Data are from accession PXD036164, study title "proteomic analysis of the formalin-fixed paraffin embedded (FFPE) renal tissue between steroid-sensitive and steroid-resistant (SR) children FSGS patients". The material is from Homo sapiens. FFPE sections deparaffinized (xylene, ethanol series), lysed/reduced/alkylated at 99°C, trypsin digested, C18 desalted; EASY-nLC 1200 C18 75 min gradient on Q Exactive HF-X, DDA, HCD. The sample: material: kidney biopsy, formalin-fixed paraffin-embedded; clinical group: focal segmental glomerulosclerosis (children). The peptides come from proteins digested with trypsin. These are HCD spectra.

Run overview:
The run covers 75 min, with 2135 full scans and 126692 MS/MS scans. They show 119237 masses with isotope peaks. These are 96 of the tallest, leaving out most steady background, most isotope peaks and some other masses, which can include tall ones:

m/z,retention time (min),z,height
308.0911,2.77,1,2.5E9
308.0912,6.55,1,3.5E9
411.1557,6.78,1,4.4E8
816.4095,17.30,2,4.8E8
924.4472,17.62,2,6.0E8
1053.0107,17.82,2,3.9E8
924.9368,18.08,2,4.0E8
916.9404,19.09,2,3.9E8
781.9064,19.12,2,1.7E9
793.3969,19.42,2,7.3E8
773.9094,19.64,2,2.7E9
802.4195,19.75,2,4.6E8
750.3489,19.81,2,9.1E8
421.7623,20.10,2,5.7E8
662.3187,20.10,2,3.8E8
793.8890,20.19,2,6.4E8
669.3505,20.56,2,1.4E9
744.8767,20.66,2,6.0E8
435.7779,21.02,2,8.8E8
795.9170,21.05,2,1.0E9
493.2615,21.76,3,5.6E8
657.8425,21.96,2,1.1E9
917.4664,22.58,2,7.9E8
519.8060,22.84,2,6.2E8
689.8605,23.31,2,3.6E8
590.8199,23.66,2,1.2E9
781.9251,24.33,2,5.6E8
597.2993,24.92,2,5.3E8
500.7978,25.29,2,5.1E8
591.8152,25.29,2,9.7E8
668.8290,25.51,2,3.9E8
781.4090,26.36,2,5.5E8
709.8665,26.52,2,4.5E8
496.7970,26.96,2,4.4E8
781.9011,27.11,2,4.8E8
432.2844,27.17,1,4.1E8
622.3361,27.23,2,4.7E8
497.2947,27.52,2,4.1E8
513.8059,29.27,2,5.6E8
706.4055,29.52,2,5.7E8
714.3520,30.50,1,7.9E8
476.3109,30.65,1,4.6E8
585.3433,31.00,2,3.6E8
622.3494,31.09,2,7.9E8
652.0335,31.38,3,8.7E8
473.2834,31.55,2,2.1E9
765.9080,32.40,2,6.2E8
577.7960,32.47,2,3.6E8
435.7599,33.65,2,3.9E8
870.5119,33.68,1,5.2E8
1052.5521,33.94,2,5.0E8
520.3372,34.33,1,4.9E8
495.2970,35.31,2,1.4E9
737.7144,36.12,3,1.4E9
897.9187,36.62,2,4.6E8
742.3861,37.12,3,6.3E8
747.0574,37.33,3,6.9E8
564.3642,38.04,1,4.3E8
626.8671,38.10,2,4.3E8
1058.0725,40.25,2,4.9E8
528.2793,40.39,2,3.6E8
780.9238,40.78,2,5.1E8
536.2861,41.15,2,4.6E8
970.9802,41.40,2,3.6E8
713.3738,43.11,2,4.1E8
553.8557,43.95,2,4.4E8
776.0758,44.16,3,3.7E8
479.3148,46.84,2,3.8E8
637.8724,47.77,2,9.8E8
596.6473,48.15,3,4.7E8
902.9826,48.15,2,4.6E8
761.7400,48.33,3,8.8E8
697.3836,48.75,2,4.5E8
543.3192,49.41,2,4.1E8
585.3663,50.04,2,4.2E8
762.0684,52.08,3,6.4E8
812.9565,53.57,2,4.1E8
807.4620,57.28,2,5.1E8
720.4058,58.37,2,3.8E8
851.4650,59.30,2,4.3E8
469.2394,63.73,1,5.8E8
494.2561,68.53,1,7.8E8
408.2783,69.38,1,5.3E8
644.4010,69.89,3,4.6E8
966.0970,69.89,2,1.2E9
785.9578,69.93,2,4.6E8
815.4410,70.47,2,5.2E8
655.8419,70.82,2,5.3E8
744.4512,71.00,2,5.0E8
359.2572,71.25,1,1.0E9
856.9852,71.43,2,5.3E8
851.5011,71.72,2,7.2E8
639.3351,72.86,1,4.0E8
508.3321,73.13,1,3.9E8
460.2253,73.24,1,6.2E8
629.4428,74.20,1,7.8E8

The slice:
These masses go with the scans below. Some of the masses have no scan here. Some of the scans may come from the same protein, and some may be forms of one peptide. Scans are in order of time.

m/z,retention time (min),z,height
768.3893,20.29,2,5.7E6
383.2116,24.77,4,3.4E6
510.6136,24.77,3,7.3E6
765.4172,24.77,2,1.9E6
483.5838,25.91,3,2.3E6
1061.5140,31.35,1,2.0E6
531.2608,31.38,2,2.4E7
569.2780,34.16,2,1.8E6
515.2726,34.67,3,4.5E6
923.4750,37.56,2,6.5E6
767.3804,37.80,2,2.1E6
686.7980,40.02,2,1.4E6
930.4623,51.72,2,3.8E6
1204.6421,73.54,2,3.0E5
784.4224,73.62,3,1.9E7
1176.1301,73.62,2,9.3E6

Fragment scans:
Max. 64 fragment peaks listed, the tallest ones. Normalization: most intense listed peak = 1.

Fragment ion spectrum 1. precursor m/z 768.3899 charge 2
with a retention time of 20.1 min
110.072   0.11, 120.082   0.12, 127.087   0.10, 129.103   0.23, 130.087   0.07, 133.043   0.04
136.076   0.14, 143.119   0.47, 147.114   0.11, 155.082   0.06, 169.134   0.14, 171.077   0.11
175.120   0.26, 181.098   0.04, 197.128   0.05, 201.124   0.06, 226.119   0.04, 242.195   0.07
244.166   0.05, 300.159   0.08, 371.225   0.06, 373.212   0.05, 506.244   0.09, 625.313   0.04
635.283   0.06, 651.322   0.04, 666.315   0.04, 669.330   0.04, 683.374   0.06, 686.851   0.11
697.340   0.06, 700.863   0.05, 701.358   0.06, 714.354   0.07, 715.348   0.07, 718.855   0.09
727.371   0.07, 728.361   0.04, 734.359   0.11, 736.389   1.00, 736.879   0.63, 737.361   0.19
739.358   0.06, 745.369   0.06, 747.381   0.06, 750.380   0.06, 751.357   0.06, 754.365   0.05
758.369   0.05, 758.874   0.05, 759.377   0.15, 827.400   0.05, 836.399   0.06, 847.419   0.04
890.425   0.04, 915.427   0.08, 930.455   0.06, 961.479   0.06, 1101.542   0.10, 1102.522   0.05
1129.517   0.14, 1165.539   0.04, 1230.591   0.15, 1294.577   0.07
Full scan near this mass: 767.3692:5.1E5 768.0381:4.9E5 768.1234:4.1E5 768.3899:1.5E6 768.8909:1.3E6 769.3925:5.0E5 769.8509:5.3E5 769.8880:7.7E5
Peaks accounted for: 175.120 y1; 506.244 y4; 635.283 y5; 734.359 y6; 847.419 y7; 961.479 y8; 1165.539 y10; 1294.577 y11; 718.855 y12^2; 371.225 b3; 1101.542 b10; 686.851 y12-CH4SO^2; 736.389 parent-CH4SO^2; 759.377 parent-H2O^2
Assignment: VK[Methyl]EGM[Oxidation]NIVEAMER
Probability correct: 90%
From: Peptidyl-prolyl cis-trans isomerase A (PPIA, P62937)

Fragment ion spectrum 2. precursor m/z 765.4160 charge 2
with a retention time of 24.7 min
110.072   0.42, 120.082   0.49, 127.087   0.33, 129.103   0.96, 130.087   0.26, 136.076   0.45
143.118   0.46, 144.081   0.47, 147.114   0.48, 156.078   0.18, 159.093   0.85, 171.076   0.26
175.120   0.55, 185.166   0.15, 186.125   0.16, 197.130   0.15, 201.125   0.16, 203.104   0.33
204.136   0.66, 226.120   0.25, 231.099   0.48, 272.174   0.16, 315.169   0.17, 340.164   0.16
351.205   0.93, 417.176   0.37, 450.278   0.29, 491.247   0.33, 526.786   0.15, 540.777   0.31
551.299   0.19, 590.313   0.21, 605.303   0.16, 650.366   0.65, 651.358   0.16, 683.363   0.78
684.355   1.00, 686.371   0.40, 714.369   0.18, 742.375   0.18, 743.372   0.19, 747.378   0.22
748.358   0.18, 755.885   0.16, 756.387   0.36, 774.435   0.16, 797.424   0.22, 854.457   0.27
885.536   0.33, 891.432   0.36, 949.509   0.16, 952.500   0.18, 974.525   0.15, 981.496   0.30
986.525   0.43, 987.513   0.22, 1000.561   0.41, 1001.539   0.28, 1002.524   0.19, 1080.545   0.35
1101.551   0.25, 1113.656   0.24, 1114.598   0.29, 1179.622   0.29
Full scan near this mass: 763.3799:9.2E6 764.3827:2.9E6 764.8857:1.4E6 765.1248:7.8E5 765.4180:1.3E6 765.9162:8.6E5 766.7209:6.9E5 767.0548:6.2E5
Peaks accounted for: 147.114 y1; 204.136 y2; 351.205 y3; 450.278 y4; 885.536 y8; 1000.561 y9; 1113.656 y10; 650.366 y11^2; 231.099 b2; 417.176 b3; 981.496 b8; 491.247 b8^2; 1080.545 b9; 540.777 b9^2; 1179.622 b10; 590.313 b10^2; 129.103 y1-H2O; 130.087 y1-NH3; 186.125 y2-H2O; 683.363 b12-H2O^2; 203.104 a2; 315.169 DGK[Methyl] internal; 110.072 imm H; 120.082 imm F; 159.093 imm W
Assignment: TEWLDGK[Methyl]HVVFGK
Probability correct: 85%
From: Peptidyl-prolyl cis-trans isomerase A (PPIA, P62937)

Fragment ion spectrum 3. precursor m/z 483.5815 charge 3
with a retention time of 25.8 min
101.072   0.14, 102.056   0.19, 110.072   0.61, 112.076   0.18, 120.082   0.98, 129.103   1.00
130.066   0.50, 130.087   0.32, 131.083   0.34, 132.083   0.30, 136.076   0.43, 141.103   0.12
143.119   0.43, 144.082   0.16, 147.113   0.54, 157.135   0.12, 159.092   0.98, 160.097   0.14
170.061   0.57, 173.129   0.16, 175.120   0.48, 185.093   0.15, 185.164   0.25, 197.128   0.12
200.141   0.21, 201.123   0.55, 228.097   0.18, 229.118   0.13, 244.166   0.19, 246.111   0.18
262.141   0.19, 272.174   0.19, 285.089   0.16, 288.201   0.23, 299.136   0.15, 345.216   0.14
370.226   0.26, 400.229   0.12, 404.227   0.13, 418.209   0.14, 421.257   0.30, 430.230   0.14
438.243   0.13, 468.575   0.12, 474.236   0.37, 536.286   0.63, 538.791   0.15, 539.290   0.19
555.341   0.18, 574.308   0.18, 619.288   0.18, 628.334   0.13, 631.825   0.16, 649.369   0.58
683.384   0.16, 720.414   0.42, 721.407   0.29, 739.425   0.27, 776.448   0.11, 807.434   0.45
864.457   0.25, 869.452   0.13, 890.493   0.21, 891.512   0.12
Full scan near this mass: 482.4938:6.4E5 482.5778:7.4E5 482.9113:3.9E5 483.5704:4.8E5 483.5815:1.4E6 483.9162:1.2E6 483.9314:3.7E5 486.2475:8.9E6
Peaks accounted for: 147.113 y1; 776.448 y7; 890.493 y8; 538.791 y9^2; 574.308 y10^2; 631.825 y11^2; 129.103 y1-H2O; 130.087 y1-NH3; 102.056 imm E; 159.092 imm W; 160.097 imm W iso1; 539.290 y9^2 iso1
Assignment: WDAWNELK[Methyl]GTSK
Probability correct: 25%
Could also be: WDAWNE[Methyl]LKGTSK, probability 10%
From: Acyl-CoA-binding protein (DBI, P07108), if the peptide is right

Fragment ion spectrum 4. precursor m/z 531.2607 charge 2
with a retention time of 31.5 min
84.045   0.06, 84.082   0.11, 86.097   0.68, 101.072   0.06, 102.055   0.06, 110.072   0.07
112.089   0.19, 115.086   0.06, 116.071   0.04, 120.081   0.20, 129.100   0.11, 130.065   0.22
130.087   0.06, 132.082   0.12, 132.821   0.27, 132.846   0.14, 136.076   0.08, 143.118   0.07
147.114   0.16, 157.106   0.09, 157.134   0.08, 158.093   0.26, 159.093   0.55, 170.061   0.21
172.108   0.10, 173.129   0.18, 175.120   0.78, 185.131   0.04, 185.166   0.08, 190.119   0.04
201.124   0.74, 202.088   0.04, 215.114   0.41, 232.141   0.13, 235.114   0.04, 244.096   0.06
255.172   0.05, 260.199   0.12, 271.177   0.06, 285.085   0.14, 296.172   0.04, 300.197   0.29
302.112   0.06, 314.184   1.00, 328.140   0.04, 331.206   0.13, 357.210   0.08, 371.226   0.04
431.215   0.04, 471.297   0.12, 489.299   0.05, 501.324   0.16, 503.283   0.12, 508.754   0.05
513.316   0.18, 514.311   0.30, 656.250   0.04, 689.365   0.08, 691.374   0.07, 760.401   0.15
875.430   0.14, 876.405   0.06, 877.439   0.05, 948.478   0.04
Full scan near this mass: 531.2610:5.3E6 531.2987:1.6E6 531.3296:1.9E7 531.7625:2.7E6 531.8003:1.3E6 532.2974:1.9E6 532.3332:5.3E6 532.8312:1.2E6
Peaks accounted for: 147.114 y1; 260.199 y2; 503.283 y4; 689.365 y5; 760.401 y6; 875.430 y7; 302.112 b2; 130.087 y1-NH3; 371.226 y3-H2O; 656.250 b5-NH3; 84.045 imm E-H2O; 84.082 imm K-NH3; 86.097 imm L/I; 102.055 imm E; 159.093 imm W
Assignment: WDAWNELK
Probability correct: 99%
From: Acyl-CoA-binding protein (DBI, P07108)

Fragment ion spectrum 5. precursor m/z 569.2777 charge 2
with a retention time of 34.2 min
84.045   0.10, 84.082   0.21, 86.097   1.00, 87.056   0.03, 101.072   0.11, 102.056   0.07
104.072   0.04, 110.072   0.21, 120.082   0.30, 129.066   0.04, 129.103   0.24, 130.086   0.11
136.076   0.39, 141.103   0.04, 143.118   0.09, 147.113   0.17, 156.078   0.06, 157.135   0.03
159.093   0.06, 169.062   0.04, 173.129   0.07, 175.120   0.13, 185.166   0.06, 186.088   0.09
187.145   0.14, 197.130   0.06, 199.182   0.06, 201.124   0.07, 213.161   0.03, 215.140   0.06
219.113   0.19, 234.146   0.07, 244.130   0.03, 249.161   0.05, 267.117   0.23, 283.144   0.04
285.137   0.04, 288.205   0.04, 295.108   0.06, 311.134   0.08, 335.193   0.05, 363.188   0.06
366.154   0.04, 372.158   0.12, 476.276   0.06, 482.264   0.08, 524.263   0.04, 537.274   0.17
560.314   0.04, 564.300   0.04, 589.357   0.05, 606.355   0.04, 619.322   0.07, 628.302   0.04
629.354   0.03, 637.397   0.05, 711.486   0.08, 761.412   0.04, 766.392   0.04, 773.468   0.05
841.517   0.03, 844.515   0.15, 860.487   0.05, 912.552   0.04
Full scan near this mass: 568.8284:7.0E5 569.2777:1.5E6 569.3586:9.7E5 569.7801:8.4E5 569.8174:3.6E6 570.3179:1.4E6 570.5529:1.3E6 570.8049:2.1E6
Peaks accounted for: 147.113 y1; 234.146 y2; 335.193 y3; 482.264 y4; 619.322 y5; 766.392 y6; 372.158 b3; 129.103 y1-H2O; 130.086 y1-NH3; 84.045 a1; 197.130 a2; 537.274 parent-CH4SO^2; 84.082 imm K-NH3; 86.097 imm L/I; 101.072 imm Q; 110.072 imm H; 120.082 imm F
Assignment: [Gln->pyro-Glu]-QLM[Oxidation]FHFTSK
Probability correct: 99%
From: Cytochrome c oxidase subunit 3 (MT-CO3, P00414)
Likely co-fragmented peptide: YMAAIILSEK (2+, m/z 569.82): 363.188 y3; 476.276 y4; 589.357 y5; 844.515 y8

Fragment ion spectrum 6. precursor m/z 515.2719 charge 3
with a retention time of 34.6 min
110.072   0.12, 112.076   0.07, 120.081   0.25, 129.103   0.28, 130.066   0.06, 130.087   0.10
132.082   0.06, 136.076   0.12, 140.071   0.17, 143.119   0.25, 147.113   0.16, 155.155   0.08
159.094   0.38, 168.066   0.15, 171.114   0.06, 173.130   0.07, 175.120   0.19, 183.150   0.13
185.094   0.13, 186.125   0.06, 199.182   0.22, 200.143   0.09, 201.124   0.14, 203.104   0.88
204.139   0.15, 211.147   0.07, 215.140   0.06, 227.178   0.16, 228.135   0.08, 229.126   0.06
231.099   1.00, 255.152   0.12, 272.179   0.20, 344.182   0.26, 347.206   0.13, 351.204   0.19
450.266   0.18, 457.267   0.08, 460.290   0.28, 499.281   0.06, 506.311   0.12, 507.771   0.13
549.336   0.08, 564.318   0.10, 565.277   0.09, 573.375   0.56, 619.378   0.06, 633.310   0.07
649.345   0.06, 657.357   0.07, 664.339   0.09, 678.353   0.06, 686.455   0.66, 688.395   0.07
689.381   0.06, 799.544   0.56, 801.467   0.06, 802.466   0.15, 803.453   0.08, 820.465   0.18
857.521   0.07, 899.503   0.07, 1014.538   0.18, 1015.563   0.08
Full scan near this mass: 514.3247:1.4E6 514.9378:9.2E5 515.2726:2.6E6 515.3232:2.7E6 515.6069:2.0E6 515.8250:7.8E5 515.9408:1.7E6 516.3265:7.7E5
Compared with scan 2, this peptide measures about 13.98 Da heavier. Recurring here: scan 2's b2, y1, y3 and y4. Moved by the same mass, divided by the ion's charge: that scan's y8 to 899.503, y9 to 1014.538, y11^2 to 657.357.
Peaks accounted for: 147.113 y1; 351.204 y3; 450.266 y4; 549.336 y5; 899.503 y8; 1014.538 y9; 507.771 y9^2; 564.318 y10^2; 657.357 y11^2; 231.099 b2; 129.103 y1-H2O; 130.087 y1-NH3; 186.125 y2-H2O; 203.104 a2; 110.072 imm H; 120.081 imm F; 159.094 imm W
Assignment: TEWLDGK[Formyl]HVVFGK
Probability correct: 90%
From: Peptidyl-prolyl cis-trans isomerase A (PPIA, P62937)

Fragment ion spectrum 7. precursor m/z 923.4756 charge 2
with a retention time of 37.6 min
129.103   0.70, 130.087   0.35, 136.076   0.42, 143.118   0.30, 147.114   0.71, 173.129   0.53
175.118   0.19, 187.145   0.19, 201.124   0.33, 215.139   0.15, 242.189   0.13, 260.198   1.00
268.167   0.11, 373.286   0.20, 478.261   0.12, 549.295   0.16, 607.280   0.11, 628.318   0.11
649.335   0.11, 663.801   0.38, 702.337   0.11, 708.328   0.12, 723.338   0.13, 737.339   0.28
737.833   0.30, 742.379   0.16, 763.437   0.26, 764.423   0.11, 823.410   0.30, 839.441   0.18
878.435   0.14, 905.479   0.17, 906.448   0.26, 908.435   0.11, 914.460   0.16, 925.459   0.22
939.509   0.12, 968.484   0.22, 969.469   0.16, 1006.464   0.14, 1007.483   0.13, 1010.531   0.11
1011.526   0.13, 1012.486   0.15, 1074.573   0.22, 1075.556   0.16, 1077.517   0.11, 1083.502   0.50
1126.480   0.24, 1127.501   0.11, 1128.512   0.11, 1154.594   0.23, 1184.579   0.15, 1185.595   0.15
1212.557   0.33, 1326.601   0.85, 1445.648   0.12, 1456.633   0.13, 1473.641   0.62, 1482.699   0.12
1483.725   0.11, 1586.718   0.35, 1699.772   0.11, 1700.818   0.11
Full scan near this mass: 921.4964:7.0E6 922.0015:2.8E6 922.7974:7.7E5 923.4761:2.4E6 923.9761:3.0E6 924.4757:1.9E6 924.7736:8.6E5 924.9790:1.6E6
Peaks accounted for: 147.114 y1; 260.198 y2; 373.286 y3; 763.437 y6; 1154.594 y9; 823.410 y13^2; 201.124 b2; 839.441 b7; 968.484 b8; 1083.502 b9; 1212.557 b10; 1326.601 b11; 663.801 b11^2; 1473.641 b12; 737.339 b12^2; 1586.718 b13; 129.103 y1-H2O; 130.087 y1-NH3; 242.189 y2-H2O; 1456.633 b12-NH3; 173.129 a2; 914.460 parent-H2O^2; 136.076 imm Y
Assignment: SIYGEK[Methyl]FEDENFILK
Probability correct: 65%
Could also be: SIYGE[Methyl]KFEDENFILK, probability 25%
From: Peptidyl-prolyl cis-trans isomerase A (PPIA, P62937)

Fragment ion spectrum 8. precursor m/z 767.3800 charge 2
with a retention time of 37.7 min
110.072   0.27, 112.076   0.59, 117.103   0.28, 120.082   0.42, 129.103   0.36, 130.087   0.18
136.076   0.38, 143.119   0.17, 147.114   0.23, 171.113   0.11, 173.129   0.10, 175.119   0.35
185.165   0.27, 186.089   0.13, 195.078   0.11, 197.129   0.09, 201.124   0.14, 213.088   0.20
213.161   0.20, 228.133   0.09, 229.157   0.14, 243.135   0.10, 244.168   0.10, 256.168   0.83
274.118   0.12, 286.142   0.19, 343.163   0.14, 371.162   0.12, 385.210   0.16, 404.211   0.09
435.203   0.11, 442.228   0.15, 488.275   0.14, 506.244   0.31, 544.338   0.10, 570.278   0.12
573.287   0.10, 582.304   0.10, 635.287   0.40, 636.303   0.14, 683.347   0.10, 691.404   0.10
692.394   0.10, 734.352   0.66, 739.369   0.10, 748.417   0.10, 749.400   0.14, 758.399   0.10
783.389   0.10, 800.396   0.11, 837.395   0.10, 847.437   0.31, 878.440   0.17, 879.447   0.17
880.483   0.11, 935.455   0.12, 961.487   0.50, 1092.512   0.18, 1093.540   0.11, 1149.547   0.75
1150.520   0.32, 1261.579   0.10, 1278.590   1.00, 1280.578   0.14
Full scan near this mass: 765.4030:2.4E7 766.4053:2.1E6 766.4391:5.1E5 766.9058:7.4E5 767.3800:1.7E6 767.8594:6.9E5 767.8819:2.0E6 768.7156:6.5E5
Against scan 1, this peptide measures about 2.02 Da lighter. Recurring here: scan 1's y1, y4, y5, y6, y7 and y8.
Peaks accounted for: 175.119 y1; 435.203 y3; 506.244 y4; 635.287 y5; 734.352 y6; 847.437 y7; 961.487 y8; 1092.512 y9; 1149.547 y10; 1278.590 y11; 256.168 b2; 385.210 b3; 442.228 b4; 800.396 b7; 1261.579 y11-NH3; 185.165 IV-CO internal; 213.161 IV internal; 286.142 K[Formyl]E internal; 343.163 K[Formyl]EG internal
Assignment: VK[Formyl]EGMNIVEAMER
Probability correct: 60%
Could also be: [Formyl]-VKEGMNIVEAMER, probability 30%
From: Peptidyl-prolyl cis-trans isomerase A (PPIA, P62937)

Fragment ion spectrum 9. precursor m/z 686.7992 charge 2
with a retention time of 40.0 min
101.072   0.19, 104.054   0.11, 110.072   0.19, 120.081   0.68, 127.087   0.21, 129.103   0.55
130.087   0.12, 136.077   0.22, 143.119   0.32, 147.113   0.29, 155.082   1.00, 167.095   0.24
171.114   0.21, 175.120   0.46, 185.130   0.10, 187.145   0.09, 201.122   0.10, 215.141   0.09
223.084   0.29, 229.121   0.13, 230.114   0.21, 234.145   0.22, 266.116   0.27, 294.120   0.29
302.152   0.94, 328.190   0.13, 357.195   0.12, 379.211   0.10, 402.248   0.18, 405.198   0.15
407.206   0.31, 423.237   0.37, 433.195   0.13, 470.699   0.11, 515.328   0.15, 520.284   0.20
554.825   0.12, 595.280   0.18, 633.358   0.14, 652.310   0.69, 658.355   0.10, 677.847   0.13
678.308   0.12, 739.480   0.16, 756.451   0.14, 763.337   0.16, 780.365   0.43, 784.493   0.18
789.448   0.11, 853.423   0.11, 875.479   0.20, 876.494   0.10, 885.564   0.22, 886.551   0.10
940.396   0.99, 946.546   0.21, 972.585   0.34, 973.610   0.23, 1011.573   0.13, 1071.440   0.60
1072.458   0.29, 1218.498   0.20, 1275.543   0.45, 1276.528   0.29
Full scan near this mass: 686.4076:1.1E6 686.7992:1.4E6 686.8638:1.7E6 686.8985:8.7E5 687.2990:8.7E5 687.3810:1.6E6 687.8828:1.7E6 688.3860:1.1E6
Peaks accounted for: 175.120 y1; 423.237 y3; 595.280 y5; 652.310 y6; 780.365 y7; 940.396 y8; 470.699 y8^2; 1071.440 y9; 1218.498 y10; 1275.543 y11; 155.082 b2; 302.152 b3; 433.195 b4; 763.337 y7-NH3; 127.087 a2; 405.198 a4; 101.072 imm Q; 104.054 imm M; 120.081 imm F
Assignment: PGFMC[Carbamidomethyl]QGGDFTR
Probability correct: 99%
From: Peptidyl-prolyl cis-trans isomerase A (PPIA, P62937) (or a close relative)

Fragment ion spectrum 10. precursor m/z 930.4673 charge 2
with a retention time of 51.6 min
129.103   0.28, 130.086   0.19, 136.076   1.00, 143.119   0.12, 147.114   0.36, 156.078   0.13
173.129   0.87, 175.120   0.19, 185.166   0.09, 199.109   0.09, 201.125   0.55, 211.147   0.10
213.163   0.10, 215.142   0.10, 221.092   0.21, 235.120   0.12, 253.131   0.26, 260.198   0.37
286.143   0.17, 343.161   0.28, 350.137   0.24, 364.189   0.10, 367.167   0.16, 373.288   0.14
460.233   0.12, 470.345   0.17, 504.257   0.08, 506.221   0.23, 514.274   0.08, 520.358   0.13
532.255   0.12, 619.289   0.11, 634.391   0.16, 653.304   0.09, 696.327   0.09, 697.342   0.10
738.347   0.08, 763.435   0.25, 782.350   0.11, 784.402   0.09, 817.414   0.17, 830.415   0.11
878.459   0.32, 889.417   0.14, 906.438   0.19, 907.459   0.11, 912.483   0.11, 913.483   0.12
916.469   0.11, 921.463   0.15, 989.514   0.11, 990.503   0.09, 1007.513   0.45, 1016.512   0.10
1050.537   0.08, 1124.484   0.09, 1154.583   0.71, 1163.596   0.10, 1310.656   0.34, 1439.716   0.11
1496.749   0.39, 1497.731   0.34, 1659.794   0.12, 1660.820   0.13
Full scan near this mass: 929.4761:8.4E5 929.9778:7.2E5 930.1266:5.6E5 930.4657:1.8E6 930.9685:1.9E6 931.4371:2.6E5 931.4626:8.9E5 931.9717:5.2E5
Peaks accounted for: 147.114 y1; 260.198 y2; 373.288 y3; 520.358 y4; 634.391 y5; 763.435 y6; 878.459 y7; 1007.513 y8; 504.257 y8^2; 1154.583 y9; 1310.656 y10; 1439.716 y11; 1496.749 y12; 1659.794 y13; 830.415 y13^2; 201.125 b2; 364.189 b3; 129.103 y1-H2O; 130.086 y1-NH3; 989.514 y8-H2O; 990.503 y8-NH3; 173.129 a2; 921.463 parent-H2O^2; 221.092 YG internal; 286.143 EK[Formyl] internal; 343.161 GEK[Formyl] internal; 350.137 YGE internal; 136.076 imm Y
Assignment: SIYGEK[Formyl]FEDENFILK
Probability correct: 90%
From: Peptidyl-prolyl cis-trans isomerase A (PPIA, P62937)

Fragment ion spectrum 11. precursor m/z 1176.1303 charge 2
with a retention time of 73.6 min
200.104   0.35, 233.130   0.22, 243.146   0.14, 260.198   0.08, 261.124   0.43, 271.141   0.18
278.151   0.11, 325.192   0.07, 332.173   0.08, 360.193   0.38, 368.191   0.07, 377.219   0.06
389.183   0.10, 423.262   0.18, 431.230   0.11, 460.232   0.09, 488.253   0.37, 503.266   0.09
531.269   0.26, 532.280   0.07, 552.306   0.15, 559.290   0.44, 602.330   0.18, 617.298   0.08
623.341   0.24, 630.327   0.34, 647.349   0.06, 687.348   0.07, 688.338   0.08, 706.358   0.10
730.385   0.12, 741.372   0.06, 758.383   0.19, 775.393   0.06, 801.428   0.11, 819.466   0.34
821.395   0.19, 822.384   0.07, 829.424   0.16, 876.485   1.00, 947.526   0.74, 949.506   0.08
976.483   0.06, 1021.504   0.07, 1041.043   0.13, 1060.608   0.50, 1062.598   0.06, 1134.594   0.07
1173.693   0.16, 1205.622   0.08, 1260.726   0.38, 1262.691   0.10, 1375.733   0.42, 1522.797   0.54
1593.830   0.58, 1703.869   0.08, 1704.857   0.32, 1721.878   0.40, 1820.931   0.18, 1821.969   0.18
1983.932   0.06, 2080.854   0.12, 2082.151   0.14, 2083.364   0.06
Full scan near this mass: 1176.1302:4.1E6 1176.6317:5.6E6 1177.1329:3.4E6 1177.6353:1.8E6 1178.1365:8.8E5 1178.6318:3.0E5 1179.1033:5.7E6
Peaks accounted for: 260.198 y2; 423.262 y3; 552.306 y4; 623.341 y5; 819.466 y7; 876.485 y8; 947.526 y9; 1060.608 y10; 1173.693 y11; 1260.726 y12; 1375.733 y13; 1522.797 y14; 1041.043 y19^2; 200.104 b3; 271.141 b4; 368.191 b5; 630.327 b7; 758.383 b8; 829.424 b9; 976.483 b10; 243.146 a4; 602.330 a7; 730.385 a8; 801.428 a9; 233.130 PY-CO internal; 261.124 PY internal; 360.193 PYV internal; 431.230 APYV internal; 488.253 PYVQ internal; 559.290 PYVQA internal; 706.358 PYVQAF internal
Assignment: AGAAPYVQAFDSLLAGPVAEYLK
Probability correct: 99%
From: Adenylyl cyclase-associated protein 1 (CAP1, Q01518)

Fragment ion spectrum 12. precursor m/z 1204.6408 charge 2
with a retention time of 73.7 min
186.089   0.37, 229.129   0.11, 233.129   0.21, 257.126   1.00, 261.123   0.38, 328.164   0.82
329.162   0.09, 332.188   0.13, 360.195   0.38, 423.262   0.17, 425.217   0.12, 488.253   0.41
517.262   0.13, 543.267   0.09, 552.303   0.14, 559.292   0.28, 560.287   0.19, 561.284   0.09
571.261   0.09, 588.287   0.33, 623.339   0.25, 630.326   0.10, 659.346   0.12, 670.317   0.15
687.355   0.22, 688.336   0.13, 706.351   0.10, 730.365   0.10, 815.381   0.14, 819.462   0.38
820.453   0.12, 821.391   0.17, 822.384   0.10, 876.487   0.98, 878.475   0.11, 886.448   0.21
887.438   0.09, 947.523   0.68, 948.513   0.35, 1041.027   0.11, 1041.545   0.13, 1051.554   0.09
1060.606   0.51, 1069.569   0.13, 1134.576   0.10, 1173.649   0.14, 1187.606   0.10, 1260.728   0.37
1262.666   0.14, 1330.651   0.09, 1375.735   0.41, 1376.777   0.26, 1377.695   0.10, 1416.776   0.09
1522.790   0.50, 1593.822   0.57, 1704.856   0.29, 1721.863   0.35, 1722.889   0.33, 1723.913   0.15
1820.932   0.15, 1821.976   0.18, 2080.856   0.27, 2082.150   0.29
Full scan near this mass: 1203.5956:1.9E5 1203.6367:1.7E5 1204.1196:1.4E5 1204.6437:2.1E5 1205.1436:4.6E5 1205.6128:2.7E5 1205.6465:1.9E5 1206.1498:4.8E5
Relative to scan 11, the neutral mass is about 57.02 Da heavier. Recurring here: that scan's y4, y5, y7, y8, y9, y10, y12 and y13. Shifted by that mass: that scan's b3 to 257.126, b4 to 328.164, b5 to 425.217, b7 to 687.355, b9 to 886.448.
Peaks accounted for: 423.262 y3; 552.303 y4; 623.339 y5; 819.462 y7; 876.487 y8; 947.523 y9; 1060.606 y10; 1260.728 y12; 1375.735 y13; 186.089 b2; 257.126 b3; 328.164 b4; 425.217 b5; 588.287 b6; 687.355 b7; 886.448 b9; 1330.651 b13-H2O; 229.129 a3; 560.287 a6; 233.129 PY-CO internal; 261.123 PY internal; 360.195 PYV internal; 488.253 PYVQ internal; 559.292 PYVQA internal
Assignment: [Carbamidomethyl]-AGAAPYVQAFDSLLAGPVAEYLK
Probability correct: 75%
From: Adenylyl cyclase-associated protein 1 (CAP1, Q01518), if the peptide is right

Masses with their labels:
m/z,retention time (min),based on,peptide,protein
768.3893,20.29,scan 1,VK[Methyl]EGM[Oxidation]NIVEAMER,PPIA
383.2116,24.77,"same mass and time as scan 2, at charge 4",TEWLDGK[Methyl]HVVFGK,PPIA
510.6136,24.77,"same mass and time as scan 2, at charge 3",TEWLDGK[Methyl]HVVFGK,PPIA
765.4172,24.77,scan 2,TEWLDGK[Methyl]HVVFGK,PPIA
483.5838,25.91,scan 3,WDAWNELK[Methyl]GTSK (only a guess),"DBI, if the peptide is right"
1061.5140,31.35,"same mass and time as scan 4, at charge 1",WDAWNELK,DBI
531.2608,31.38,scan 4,WDAWNELK,DBI
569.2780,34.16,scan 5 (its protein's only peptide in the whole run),[Gln->pyro-Glu]-QLM[Oxidation]FHFTSK,MT-CO3 (rests on one peptide)
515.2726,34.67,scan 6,TEWLDGK[Formyl]HVVFGK,PPIA
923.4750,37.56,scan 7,SIYGEK[Methyl]FEDENFILK (site uncertain),PPIA
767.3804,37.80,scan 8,VK[Formyl]EGMNIVEAMER (site uncertain),PPIA
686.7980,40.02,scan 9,PGFMC[Carbamidomethyl]QGGDFTR,PPIA (or a close relative)
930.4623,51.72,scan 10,SIYGEK[Formyl]FEDENFILK,PPIA
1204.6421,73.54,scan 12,[Carbamidomethyl]-AGAAPYVQAFDSLLAGPVAEYLK (uncertain),"CAP1, if the peptide is right"
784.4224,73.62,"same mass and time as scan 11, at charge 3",AGAAPYVQAFDSLLAGPVAEYLK,CAP1
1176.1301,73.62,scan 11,AGAAPYVQAFDSLLAGPVAEYLK,CAP1

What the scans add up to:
- Scans 1, 2, 6, 7, 8, 9 and 10: 4 peptides of Peptidyl-prolyl cis-trans isomerase A (PPIA, P62937). These scans cover residues 58-69, 77-91 and 119-144 of its 165 residues. 1 of the peptides could also come from a close relative.